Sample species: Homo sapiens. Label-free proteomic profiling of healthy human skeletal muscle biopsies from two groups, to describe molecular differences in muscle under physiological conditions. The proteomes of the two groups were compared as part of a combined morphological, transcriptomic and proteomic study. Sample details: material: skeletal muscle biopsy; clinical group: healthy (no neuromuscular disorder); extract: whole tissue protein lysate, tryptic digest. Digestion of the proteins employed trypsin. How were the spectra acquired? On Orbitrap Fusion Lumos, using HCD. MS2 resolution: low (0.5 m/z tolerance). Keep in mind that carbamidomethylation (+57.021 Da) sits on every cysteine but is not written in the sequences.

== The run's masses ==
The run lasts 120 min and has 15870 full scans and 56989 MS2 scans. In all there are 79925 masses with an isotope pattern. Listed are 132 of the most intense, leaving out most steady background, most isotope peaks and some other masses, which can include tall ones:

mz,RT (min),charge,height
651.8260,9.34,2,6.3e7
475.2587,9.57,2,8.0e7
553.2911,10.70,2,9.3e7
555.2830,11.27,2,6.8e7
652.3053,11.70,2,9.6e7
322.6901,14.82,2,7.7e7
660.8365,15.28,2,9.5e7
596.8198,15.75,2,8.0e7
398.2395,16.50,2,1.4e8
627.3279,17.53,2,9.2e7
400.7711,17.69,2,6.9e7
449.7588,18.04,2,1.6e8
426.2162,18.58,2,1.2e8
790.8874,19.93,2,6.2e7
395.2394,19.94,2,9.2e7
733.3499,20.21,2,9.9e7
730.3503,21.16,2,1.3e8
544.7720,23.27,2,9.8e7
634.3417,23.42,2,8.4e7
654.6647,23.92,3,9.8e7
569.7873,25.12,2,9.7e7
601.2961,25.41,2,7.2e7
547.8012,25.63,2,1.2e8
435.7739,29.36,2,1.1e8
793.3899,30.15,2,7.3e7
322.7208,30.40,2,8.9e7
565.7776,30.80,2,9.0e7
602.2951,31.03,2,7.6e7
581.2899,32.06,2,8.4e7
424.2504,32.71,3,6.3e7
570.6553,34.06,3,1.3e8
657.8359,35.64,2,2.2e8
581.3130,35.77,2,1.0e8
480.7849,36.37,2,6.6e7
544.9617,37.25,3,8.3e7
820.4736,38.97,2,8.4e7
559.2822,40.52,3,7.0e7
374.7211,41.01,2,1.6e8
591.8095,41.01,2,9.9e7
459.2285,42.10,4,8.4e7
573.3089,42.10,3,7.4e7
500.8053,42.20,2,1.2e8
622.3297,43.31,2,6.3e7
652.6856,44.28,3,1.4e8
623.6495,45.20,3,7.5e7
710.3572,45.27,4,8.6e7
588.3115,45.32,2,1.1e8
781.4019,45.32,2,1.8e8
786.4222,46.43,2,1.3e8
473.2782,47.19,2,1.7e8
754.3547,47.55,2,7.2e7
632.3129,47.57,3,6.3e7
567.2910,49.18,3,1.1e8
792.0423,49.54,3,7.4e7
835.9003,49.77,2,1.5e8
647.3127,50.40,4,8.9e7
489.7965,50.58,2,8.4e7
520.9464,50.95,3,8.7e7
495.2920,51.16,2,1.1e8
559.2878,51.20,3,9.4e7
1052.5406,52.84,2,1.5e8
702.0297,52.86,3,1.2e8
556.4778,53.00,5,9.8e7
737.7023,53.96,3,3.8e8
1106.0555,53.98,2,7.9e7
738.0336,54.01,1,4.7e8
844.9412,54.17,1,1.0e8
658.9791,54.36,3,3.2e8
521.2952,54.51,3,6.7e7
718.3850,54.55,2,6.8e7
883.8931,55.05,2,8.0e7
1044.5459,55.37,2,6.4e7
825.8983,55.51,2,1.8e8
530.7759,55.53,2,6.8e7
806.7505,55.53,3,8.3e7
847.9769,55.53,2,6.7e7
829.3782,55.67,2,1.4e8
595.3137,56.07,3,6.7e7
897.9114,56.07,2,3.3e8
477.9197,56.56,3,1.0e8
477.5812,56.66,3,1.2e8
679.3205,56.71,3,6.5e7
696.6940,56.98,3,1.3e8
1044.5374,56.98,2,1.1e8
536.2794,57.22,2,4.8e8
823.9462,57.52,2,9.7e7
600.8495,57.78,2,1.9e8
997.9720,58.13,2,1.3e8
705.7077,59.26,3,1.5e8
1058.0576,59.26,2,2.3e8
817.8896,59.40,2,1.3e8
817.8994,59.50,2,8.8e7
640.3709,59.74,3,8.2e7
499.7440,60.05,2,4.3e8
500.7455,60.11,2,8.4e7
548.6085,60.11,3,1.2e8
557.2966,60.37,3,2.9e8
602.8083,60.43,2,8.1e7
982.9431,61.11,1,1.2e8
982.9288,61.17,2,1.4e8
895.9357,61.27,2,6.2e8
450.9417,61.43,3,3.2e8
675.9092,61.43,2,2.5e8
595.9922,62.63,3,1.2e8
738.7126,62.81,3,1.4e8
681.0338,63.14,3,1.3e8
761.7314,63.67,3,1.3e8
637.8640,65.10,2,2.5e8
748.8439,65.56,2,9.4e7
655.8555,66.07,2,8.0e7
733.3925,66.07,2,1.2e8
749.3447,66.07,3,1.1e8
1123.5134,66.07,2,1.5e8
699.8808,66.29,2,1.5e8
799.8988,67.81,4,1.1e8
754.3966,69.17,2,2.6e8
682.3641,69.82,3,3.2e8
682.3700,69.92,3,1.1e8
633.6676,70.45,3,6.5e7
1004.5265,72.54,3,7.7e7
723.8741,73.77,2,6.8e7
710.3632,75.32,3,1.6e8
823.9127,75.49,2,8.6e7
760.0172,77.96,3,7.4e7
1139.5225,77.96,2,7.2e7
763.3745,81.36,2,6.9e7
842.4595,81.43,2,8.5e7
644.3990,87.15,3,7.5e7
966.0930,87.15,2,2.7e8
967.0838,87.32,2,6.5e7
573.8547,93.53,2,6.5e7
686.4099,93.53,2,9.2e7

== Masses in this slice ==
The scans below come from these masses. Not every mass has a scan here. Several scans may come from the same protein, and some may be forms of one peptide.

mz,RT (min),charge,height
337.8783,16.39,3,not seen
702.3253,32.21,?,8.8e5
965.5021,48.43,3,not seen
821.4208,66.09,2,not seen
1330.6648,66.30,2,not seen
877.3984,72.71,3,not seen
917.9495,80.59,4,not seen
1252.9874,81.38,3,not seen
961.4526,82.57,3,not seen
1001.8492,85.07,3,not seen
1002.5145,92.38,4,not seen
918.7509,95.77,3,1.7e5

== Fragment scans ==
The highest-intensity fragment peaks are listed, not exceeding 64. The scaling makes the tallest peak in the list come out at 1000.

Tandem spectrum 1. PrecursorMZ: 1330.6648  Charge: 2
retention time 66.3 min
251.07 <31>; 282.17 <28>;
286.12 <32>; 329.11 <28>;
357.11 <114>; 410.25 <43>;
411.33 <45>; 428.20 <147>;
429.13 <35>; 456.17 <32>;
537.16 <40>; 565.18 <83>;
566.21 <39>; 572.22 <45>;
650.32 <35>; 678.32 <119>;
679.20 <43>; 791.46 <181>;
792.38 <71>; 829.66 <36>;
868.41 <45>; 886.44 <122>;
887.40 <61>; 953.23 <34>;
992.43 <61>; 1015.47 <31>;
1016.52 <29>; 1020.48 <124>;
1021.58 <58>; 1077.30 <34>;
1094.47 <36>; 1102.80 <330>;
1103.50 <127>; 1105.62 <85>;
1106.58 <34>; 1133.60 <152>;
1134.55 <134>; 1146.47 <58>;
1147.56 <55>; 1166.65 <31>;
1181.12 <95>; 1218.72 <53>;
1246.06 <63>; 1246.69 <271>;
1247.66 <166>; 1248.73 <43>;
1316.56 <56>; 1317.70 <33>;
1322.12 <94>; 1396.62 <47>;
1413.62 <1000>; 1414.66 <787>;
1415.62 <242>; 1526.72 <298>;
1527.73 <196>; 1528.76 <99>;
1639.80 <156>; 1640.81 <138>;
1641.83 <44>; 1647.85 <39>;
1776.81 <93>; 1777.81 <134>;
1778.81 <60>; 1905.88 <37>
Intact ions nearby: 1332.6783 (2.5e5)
Fragment ions:
* 572.22 = y4
* 886.44 = y7
* 1015.47 = y8
* 1146.47 = y9
* 1316.56 = y11
* 1413.62 = y12
* 1526.72 = y13
* 1639.80 = y14
* 1776.81 = y15
* 953.23 = y16^2
* 1102.80 = y19^2
* 357.11 = b4
* 456.17 = b5
* 1020.48 = b10
* 1133.60 = b11
* 1246.69 = b12
* 868.41 = y7-H2O
* 1396.62 = y12-NH3
* 282.17 = b3-H2O
* 329.11 = a4
* 428.20 = a5
* 992.43 = a10
* 1105.62 = a11
* 1218.72 = a12
* 1322.12 = precursor-NH3^2
* 887.40 = y7 iso1
* 1021.58 = b10 iso1
* 1134.55 = b11 iso1
* 1247.66 = b12 iso1
* 1317.70 = y11 iso1
* 1414.66 = y12 iso1
* 1527.73 = y13 iso1
* 1640.81 = y14 iso1
Proposed sequence: VAEGVPTTQHLLPGLMEGQEYSFR isolated at M+1
Chance of being right: 0.95
Source protein: Titin (TTN, Q8WZ42)

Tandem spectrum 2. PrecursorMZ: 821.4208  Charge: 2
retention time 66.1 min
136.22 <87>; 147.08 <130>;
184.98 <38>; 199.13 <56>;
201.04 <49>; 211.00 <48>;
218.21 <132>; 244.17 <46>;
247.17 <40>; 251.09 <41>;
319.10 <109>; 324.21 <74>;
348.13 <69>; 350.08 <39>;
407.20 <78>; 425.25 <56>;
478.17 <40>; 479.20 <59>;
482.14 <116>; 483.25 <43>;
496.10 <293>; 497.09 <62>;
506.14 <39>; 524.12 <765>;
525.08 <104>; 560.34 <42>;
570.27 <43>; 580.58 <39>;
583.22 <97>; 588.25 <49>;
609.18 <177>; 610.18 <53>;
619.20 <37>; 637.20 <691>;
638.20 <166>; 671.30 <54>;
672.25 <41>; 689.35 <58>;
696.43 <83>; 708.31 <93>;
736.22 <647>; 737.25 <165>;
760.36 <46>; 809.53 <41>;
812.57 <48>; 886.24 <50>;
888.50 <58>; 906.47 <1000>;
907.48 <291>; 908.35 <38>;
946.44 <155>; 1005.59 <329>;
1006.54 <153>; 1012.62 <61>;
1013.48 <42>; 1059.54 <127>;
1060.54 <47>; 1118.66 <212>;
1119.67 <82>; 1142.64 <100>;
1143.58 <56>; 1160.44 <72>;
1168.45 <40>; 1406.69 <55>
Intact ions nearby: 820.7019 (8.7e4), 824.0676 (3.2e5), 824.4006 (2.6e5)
Fragment ions:
* 147.08 = y1
* 218.21 = y2
* 319.10 = y3
* 482.14 = y4
* 583.22 = y5
* 696.43 = y6
* 809.53 = y7
* 906.47 = y8
* 1005.59 = y9
* 1118.66 = y10
* 524.12 = b4
* 637.20 = b5
* 736.22 = b6
* 946.44 = b8
* 1059.54 = b9
* 1160.44 = b10
* 201.04 = y2-NH3
* 888.50 = y8-H2O
* 506.14 = b4-H2O
* 619.20 = b5-H2O
* 1142.64 = b10-H2O
* 1406.69 = b12-H2O
* 496.10 = a4
* 609.18 = a5
* 708.31 = a6
* 812.57 = precursor-H2O^2
* 136.22 = immonium Y
* 483.25 = y4 iso1
* 525.08 = b4 iso1
* 638.20 = b5 iso1
* 737.25 = b6 iso1
* 907.48 = y8 iso1
* 1006.54 = y9 iso1
* 1060.54 = b9 iso1
* 1119.67 = y10 iso1
Proposed sequence: CN(-nh3)EHLVPILTYTAK
Chance of being right: 0.70
Source protein: Titin (TTN, Q8WZ42), if the peptide is right

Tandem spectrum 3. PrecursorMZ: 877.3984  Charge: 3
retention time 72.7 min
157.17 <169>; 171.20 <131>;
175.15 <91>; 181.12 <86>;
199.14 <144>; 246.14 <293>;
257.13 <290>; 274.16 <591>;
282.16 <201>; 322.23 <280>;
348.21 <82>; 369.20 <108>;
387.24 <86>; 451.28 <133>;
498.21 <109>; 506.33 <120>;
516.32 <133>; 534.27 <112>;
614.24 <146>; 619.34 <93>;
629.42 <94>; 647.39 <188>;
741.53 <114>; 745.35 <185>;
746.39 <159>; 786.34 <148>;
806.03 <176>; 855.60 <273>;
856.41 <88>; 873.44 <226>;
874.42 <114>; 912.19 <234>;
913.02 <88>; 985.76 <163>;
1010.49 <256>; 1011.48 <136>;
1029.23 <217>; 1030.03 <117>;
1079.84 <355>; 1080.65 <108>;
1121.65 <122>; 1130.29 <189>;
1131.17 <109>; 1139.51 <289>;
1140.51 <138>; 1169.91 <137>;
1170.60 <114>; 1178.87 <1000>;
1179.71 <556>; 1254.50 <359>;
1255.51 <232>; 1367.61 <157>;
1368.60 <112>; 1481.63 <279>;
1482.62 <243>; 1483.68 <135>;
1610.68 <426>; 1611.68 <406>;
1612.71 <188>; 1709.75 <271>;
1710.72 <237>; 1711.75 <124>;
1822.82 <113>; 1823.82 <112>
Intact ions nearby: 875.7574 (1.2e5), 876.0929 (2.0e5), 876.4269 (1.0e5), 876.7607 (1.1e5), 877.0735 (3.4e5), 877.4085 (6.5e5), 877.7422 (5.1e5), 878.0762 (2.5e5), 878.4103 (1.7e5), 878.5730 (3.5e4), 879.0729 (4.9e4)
Fragment ions:
* 175.15 = y1
* 322.23 = y2
* 451.28 = y3
* 614.24 = y4
* 745.35 = y5
* 873.44 = y6
* 1010.49 = y7
* 1139.51 = y8
* 1254.50 = y9
* 1367.61 = y10
* 1079.84 = y17^2
* 1178.87 = y19^2
* 274.16 = b2
* 157.17 = y1-H2O
* 246.14 = a2
* 1121.65 = y18-H2O^2 or y8-H2O
* 874.42 = y6 iso1
* 1011.48 = y7 iso1
* 1140.51 = y8 iso1
* 1255.51 = y9 iso1
* 1368.60 = y10 iso1
Proposed sequence: LCPTTSFLVEN(deam)LDEHQMYEFR
Chance of being right: 0.45
Other contenders: LCPTTSFLVENLDEHQ(deam)MYEFR, probability 0.35
These differ only in where the modification sits.
Source protein: Titin (TTN, Q8WZ42), if the peptide is right

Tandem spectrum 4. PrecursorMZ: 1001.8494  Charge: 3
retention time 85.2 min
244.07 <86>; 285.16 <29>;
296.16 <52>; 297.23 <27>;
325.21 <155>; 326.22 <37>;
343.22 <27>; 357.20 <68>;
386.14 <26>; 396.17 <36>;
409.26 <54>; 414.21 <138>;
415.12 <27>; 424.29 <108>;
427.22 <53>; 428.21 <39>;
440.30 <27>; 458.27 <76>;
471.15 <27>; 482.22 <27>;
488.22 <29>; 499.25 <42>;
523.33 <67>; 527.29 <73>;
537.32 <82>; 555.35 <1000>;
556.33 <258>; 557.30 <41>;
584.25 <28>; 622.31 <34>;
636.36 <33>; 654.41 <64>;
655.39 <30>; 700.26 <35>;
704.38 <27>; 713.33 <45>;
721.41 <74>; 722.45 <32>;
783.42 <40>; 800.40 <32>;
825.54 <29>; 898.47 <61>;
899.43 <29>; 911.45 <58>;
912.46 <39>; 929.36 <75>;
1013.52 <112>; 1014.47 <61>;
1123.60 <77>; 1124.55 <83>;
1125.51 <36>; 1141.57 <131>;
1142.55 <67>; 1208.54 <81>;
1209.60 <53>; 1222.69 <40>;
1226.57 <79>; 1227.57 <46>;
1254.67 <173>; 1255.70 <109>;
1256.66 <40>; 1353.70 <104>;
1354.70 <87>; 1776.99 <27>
Fragment ions:
* 458.27 = y4
* 555.35 = y5
* 654.41 = y6
* 783.42 = y7
* 898.47 = y8
* 1013.52 = y9
* 1141.57 = y10
* 1254.67 = y11
* 1353.70 = y12
* 1776.99 = y16
* 285.16 = b3
* 414.21 = b4
* 527.29 = b5
* 584.25 = b6
* 713.33 = b7
* 800.40 = b8
* 929.36 = b9
* 1226.57 = b12
* 825.54 = b16^2
* 343.22 = y3-H2O
* 440.30 = y4-H2O
* 537.32 = y5-H2O
* 636.36 = y6-H2O
* 1123.60 = y10-H2O
* 1124.55 = y10-NH3
* 396.17 = b4-H2O
* 911.45 = b9-H2O
* 1208.54 = b12-H2O
* 499.25 = a5
* 415.12 = b4 iso1
* 655.39 = y6 iso1
* 899.43 = y8 iso1
* 1014.47 = y9 iso1
* 1125.51 = y10-NH3 iso1
* 1142.55 = y10 iso1
* 1227.57 = b12 iso1
* 1255.70 = y11 iso1
* 1354.70 = y12 iso1
Proposed sequence: AVNEIGESEPSLPLNVVIQDDEVPPTIK isolated at M+1
Chance of being right: 0.55
Other contenders: AVNEIGESEPSLPLN(deam)VVIQDDEVPPTIK, probability 0.30
Source protein: Titin (TTN, Q8WZ42), if the peptide is right

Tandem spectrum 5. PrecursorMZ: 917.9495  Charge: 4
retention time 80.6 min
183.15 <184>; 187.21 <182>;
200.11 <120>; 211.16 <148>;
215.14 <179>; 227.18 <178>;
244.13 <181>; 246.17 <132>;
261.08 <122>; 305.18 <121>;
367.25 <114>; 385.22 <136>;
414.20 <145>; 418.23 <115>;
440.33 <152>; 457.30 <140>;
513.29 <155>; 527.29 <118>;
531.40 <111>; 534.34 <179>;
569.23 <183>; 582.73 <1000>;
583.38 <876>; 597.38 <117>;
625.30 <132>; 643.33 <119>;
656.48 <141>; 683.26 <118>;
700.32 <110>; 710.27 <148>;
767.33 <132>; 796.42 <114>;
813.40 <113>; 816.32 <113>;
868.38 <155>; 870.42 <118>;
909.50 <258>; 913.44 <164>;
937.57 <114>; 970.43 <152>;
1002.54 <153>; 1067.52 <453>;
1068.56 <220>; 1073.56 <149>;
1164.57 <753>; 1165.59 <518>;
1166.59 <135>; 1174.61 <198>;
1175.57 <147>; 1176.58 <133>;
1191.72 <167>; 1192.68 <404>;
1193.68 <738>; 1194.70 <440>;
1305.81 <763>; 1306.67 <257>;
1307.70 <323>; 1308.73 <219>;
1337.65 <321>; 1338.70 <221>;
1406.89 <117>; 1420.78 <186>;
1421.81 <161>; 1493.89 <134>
Fragment ions:
* 246.17 = y2
* 816.32 = y7
* 913.44 = y8
* 457.30 = y8^2
* 970.43 = y9
* 1067.52 = y10
* 534.34 = y10^2
* 1164.57 = y11
* 582.73 = y11^2
* 656.48 = y12^2
* 643.33 = b7
* 700.32 = b8
* 813.40 = b9
* 870.42 = b10
* 625.30 = b7-H2O
* 683.26 = b8-NH3
* 796.42 = b9-NH3
* 1068.56 = y10 iso1
* 1165.59 = y11 iso1
Proposed sequence: AMAINAAGIGPPSEPSDPEVAGDPIFPPGPPSCPEVK
Chance of being right: 0.90
Source protein: Titin (TTN, Q8WZ42)

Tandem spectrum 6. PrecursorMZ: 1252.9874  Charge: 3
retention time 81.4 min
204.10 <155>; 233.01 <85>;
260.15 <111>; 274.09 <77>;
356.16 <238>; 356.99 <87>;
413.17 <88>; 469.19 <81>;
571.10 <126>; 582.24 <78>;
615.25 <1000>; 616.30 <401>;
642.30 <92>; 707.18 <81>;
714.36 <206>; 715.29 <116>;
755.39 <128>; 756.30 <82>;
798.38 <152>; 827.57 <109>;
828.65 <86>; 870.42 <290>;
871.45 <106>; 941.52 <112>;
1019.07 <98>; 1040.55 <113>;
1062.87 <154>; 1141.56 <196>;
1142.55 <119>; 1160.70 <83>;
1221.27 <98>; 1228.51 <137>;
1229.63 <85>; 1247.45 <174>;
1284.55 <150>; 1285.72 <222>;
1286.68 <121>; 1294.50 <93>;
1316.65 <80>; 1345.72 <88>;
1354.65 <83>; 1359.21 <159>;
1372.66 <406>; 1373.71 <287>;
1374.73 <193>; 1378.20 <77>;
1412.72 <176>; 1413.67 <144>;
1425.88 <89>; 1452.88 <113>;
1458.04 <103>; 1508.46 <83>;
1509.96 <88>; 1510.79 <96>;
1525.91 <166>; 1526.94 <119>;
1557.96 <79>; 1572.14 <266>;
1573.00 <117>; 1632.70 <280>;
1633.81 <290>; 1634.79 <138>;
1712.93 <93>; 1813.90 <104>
Fragment ions:
* 260.15 = y2
* 615.25 = y5
* 714.36 = y6
* 827.57 = y7
* 1040.55 = y9
* 1284.55 = y11
* 1412.72 = y12
* 1525.91 = y13
* 1557.96 = y28^2
* 642.30 = b6
* 755.39 = b7
* 870.42 = b8
* 941.52 = b9
* 1141.56 = b11
* 1228.51 = b12
* 1372.66 = b14
* 1632.70 = b16
* 1294.50 = b24^2
* 1354.65 = b14-H2O
* 1062.87 = y18^2 or y29^3
* 616.30 = y5 iso1
* 715.29 = y6 iso1
* 871.45 = b8 iso1
* 1142.55 = b11 iso1
* 1229.63 = b12 iso1
* 1373.71 = b14 iso1
* 1413.67 = y12 iso1
* 1526.94 = y13 iso1
* 1633.81 = b16 iso1
Proposed sequence: RGDEIALDASISGSPYPTITWIKDENVIVPEEIK isolated at M+1
Chance of being right: 0.75
Source protein: Titin (TTN, Q8WZ42), if the peptide is right

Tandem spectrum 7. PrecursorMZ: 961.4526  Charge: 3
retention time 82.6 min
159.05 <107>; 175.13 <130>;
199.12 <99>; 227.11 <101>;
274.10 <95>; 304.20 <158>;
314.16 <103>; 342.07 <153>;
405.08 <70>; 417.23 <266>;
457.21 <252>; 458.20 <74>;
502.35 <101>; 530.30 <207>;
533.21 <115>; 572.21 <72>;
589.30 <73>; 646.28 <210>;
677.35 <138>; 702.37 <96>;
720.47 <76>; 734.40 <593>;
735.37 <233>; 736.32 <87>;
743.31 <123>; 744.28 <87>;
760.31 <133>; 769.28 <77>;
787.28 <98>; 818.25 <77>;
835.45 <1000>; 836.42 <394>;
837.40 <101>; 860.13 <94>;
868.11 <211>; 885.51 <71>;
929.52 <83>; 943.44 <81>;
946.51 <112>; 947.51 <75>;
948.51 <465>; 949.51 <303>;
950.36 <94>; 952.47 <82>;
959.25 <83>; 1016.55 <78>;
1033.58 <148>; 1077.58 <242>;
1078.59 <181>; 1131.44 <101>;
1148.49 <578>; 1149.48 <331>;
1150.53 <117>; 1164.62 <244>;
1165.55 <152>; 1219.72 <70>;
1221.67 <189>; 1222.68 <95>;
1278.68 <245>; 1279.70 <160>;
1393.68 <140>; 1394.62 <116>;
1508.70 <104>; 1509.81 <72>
Fragment ions:
* 175.13 = y1
* 304.20 = y2
* 417.23 = y3
* 530.30 = y4
* 677.35 = y5
* 734.40 = y6
* 835.45 = y7
* 948.51 = y8
* 1077.58 = y9
* 1164.62 = y10
* 1221.67 = y11
* 1278.68 = y12
* 1393.68 = y13
* 1508.70 = y14
* 868.11 = y16^2
* 533.21 = b4
* 646.28 = b5
* 760.31 = b6
* 946.51 = b7
* 1033.58 = b8
* 1148.49 = b9
* 860.13 = b15^2
* 743.31 = b6-NH3
* 1016.55 = b8-NH3
* 1131.44 = b9-NH3
* 159.05 = immonium W
* 735.37 = y6 iso1
* 836.42 = y7 iso1
* 947.51 = b7 iso1
* 949.51 = y8 iso1
* 1078.59 = y9 iso1
* 1149.48 = b9 iso1
* 1165.55 = y10 iso1
* 1222.68 = y11 iso1
* 1279.70 = y12 iso1
* 1394.62 = y13 iso1
* 1509.81 = y14 iso1
Proposed sequence: KMCLLNWSDPEDDGGSEITGFIIER
Chance of being right: 0.99
Source protein: Titin (TTN, Q8WZ42)

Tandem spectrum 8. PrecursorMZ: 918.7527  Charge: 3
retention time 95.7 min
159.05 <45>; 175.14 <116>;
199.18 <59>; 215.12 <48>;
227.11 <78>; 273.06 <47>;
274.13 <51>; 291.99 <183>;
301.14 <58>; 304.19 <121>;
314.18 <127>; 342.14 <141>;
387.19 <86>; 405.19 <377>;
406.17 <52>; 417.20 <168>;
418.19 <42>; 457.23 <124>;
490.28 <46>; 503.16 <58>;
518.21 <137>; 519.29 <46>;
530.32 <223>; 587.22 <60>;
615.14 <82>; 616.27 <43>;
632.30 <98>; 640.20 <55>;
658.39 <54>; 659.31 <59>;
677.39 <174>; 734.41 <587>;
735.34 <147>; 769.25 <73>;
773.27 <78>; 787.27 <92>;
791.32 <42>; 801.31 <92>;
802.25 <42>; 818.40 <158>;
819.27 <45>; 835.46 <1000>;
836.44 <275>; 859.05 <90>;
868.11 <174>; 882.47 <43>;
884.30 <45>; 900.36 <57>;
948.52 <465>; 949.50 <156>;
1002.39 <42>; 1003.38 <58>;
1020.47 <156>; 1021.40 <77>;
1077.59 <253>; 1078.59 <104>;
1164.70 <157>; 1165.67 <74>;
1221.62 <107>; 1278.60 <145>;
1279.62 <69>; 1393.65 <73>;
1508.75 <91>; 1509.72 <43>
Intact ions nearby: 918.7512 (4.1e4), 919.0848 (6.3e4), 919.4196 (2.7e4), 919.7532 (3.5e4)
Compared with scan 7, the neutral mass is about 128.10 Da lighter. Shared peaks include that scan's y8, y9, y10, y11, y12, y13, y14 and y16^2. Shifted by that mass: scan 7's b4 to 405.19 (b3 here), b5 to 518.21 (b4 here), b6 to 632.30 (b5 here), b7 to 818.40 (b6 here), b9 to 1020.47 (b8 here).
Fragment ions:
* 175.14 = y1
* 304.19 = y2
* 417.20 = y3
* 530.32 = y4
* 677.39 = y5
* 734.41 = y6
* 835.46 = y7
* 948.52 = y8
* 1077.59 = y9
* 1164.70 = y10
* 1221.62 = y11
* 1278.60 = y12
* 1393.65 = y13
* 1508.75 = y14
* 868.11 = y16^2
* 291.99 = b2
* 405.19 = b3
* 518.21 = b4
* 632.30 = b5
* 818.40 = b6
* 1020.47 = b8
* 659.31 = y5-H2O
* 859.05 = y16-H2O^2
* 274.13 = b2-H2O
* 387.19 = b3-H2O
* 801.31 = b6-NH3
* 1003.38 = b8-NH3
* 490.28 = a4
* 787.27 = b14-H2O^2 or b14-NH3^2
* 159.05 = immonium W
* 406.17 = b3 iso1
* 519.29 = b4 iso1
* 735.34 = y6 iso1
* 802.25 = b6-NH3 iso1
* 819.27 = b6 iso1
* 836.44 = y7 iso1
* 949.50 = y8 iso1
* 1021.40 = b8 iso1
* 1078.59 = y9 iso1
* 1165.67 = y10 iso1
* 1279.62 = y12 iso1
* 1509.72 = y14 iso1
Proposed sequence: MCLLNWSDPEDDGGSEITGFIIER
Chance of being right: 0.99
Source protein: Titin (TTN, Q8WZ42)

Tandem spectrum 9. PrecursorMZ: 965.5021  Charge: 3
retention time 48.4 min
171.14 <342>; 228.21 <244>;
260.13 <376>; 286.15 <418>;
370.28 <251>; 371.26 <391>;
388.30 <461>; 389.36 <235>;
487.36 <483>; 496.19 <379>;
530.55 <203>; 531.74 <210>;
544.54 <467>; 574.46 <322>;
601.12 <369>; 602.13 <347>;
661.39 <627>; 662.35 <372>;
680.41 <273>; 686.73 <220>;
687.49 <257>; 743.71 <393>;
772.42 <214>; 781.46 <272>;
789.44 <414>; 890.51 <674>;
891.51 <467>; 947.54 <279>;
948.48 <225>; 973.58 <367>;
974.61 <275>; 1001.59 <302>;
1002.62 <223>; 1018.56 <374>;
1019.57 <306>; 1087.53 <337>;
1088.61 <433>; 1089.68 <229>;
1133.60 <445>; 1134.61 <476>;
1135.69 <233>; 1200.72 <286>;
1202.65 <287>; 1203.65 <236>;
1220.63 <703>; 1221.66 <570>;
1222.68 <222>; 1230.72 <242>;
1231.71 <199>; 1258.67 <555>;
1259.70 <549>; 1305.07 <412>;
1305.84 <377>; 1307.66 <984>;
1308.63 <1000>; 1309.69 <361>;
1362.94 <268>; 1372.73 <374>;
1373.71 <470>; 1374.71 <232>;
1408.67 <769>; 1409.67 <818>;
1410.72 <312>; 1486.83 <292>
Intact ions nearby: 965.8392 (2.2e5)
Fragment ions:
* 260.13 = y2
* 388.30 = y3
* 487.36 = y4
* 574.46 = y5
* 661.39 = y6
* 789.44 = y7
* 890.51 = y8
* 1018.56 = y9
* 1133.60 = y10
* 1220.63 = y11
* 1307.66 = y12
* 1408.67 = y13
* 1305.07 = y24^2
* 171.14 = b2
* 286.15 = b3
* 496.19 = b5
* 781.46 = b7
* 531.74 = b10^2
* 1258.67 = b12
* 1372.73 = b13
* 686.73 = b13^2
* 743.71 = b14^2
* 370.28 = y3-H2O
* 772.42 = y7-NH3
* 1202.65 = y11-H2O
* 947.54 = b9-H2O
* 1230.72 = a12
* 891.51 = y8 iso1
* 1019.57 = y9 iso1
* 1203.65 = y11-H2O iso1
* 1221.66 = y11 iso1
* 1259.70 = b12 iso1
* 1409.67 = y13 iso1
Proposed sequence: VADPIERPSPPVNLTSSDQTQSSVQLK isolated at M+1
Chance of being right: 0.55
Other contenders: VADPIERPSPPVN(deam)LTSSDQTQSSVQLK, probability 0.25
The 1 Da shift has two readings: isotope or deamidation.
Source protein: Titin (TTN, Q8WZ42), if the peptide is right

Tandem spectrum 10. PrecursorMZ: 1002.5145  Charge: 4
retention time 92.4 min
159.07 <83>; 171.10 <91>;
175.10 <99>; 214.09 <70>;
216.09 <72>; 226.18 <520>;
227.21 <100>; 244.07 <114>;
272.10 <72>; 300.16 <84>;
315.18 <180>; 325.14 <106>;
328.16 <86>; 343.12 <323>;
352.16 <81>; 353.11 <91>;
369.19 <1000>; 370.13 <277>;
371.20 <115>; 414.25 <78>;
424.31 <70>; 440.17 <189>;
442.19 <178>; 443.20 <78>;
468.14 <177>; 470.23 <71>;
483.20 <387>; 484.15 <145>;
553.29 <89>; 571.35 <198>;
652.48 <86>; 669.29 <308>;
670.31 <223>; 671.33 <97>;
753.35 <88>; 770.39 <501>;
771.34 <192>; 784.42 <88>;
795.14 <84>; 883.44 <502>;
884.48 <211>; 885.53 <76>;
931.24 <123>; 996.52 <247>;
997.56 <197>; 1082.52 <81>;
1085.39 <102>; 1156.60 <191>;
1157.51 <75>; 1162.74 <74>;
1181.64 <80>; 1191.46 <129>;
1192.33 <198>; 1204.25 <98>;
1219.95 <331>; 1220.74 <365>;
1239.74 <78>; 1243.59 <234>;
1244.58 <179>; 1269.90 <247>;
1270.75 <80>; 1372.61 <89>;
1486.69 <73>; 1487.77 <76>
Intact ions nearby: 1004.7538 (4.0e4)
Fragment ions:
* 175.10 = y1
* 272.10 = y2
* 369.19 = y3
* 483.20 = y4
* 669.29 = y5
* 770.39 = y6
* 1156.60 = y9
* 1243.59 = y10
* 1372.61 = y11
* 1486.69 = y12
* 244.07 = b3
* 343.12 = b4
* 442.19 = b5
* 571.35 = b6
* 784.42 = b8
* 1239.74 = b12
* 352.16 = y3-NH3
* 753.35 = y6-NH3
* 325.14 = b4-H2O
* 424.31 = b5-H2O
* 553.29 = b6-H2O
* 216.09 = a3
* 315.18 = a4
* 414.25 = a5
* 883.44 = y7 or b9
* 996.52 = y8 or b10
* 159.07 = immonium W
* 370.13 = y3 iso1
* 484.15 = y4 iso1
* 771.34 = y6 iso1
* 1157.51 = y9 iso1
* 1244.58 = y10 iso1
* 1487.77 = y12 iso1
Proposed sequence: ATAVVEVNVLDKPGPPAAFDITDVTNESCLLTWNPPR
Chance of being right: 0.99
Source protein: Titin (TTN, Q8WZ42)

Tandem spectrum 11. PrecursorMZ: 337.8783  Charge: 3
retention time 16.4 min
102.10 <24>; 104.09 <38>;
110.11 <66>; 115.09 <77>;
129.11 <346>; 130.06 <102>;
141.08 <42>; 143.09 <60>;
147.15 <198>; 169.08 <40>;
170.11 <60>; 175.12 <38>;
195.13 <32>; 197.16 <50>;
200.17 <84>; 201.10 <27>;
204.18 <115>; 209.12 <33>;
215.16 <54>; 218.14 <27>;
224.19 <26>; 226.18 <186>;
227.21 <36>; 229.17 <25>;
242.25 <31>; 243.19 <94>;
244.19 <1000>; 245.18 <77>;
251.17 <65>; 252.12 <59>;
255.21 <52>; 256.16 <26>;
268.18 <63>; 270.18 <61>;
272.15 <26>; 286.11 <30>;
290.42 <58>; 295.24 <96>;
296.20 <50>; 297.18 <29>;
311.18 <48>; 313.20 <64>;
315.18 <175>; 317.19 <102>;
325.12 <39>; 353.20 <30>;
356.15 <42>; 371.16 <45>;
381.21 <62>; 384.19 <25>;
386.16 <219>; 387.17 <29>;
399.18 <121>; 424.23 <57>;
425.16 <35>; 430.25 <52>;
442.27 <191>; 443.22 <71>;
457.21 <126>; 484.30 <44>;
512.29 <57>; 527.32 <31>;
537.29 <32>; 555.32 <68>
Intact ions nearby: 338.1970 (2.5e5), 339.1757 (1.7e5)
Fragment ions:
* 147.15 = y1
* 244.19 = y2
* 315.18 = y3
* 386.16 = y4
* 457.21 = y5
* 200.17 = b2
* 313.20 = b3
* 442.27 = b4
* 555.32 = b5
* 129.11 = y1-H2O
* 226.18 = y2-H2O
* 295.24 = b3-H2O
* 387.17 = y4 iso1
* 443.22 = b4 iso1
Proposed sequence: AKLELAAAPK
Chance of being right: 0.99
Source protein: Titin (TTN, Q8WZ42)

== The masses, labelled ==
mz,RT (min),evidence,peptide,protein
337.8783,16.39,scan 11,AKLELAAAPK,TTN
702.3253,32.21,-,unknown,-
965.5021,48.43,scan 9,VADPIERPSPPVNLTSSDQTQSSVQLK isolated at M+1 (uncertain),"TTN, if the peptide is right"
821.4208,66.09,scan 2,CN(-nh3)EHLVPILTYTAK (uncertain),"TTN, if the peptide is right"
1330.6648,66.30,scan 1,VAEGVPTTQHLLPGLMEGQEYSFR isolated at M+1,TTN
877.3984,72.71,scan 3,LCPTTSFLVEN(deam)LDEHQMYEFR (only a guess),"TTN, if the peptide is right"
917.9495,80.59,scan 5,AMAINAAGIGPPSEPSDPEVAGDPIFPPGPPSCPEVK,TTN
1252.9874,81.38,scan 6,RGDEIALDASISGSPYPTITWIKDENVIVPEEIK isolated at M+1 (uncertain),"TTN, if the peptide is right"
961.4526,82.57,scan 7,KMCLLNWSDPEDDGGSEITGFIIER,TTN
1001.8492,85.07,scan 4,AVNEIGESEPSLPLNVVIQDDEVPPTIK isolated at M+1 (uncertain),"TTN, if the peptide is right"
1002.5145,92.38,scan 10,ATAVVEVNVLDKPGPPAAFDITDVTNESCLLTWNPPR,TTN
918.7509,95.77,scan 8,MCLLNWSDPEDDGGSEITGFIIER,TTN

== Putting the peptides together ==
- Scans 1, 5, 7, 8, 10 and 11: 6 peptides of Titin (TTN, Q8WZ42). These scans cover residues 13919-13928, 14699-14735, 14960-14983, 16138-16162 and 16605-16641 of its 34350 residues. Scans 2, 3, 4, 6 and 9 may belong here too.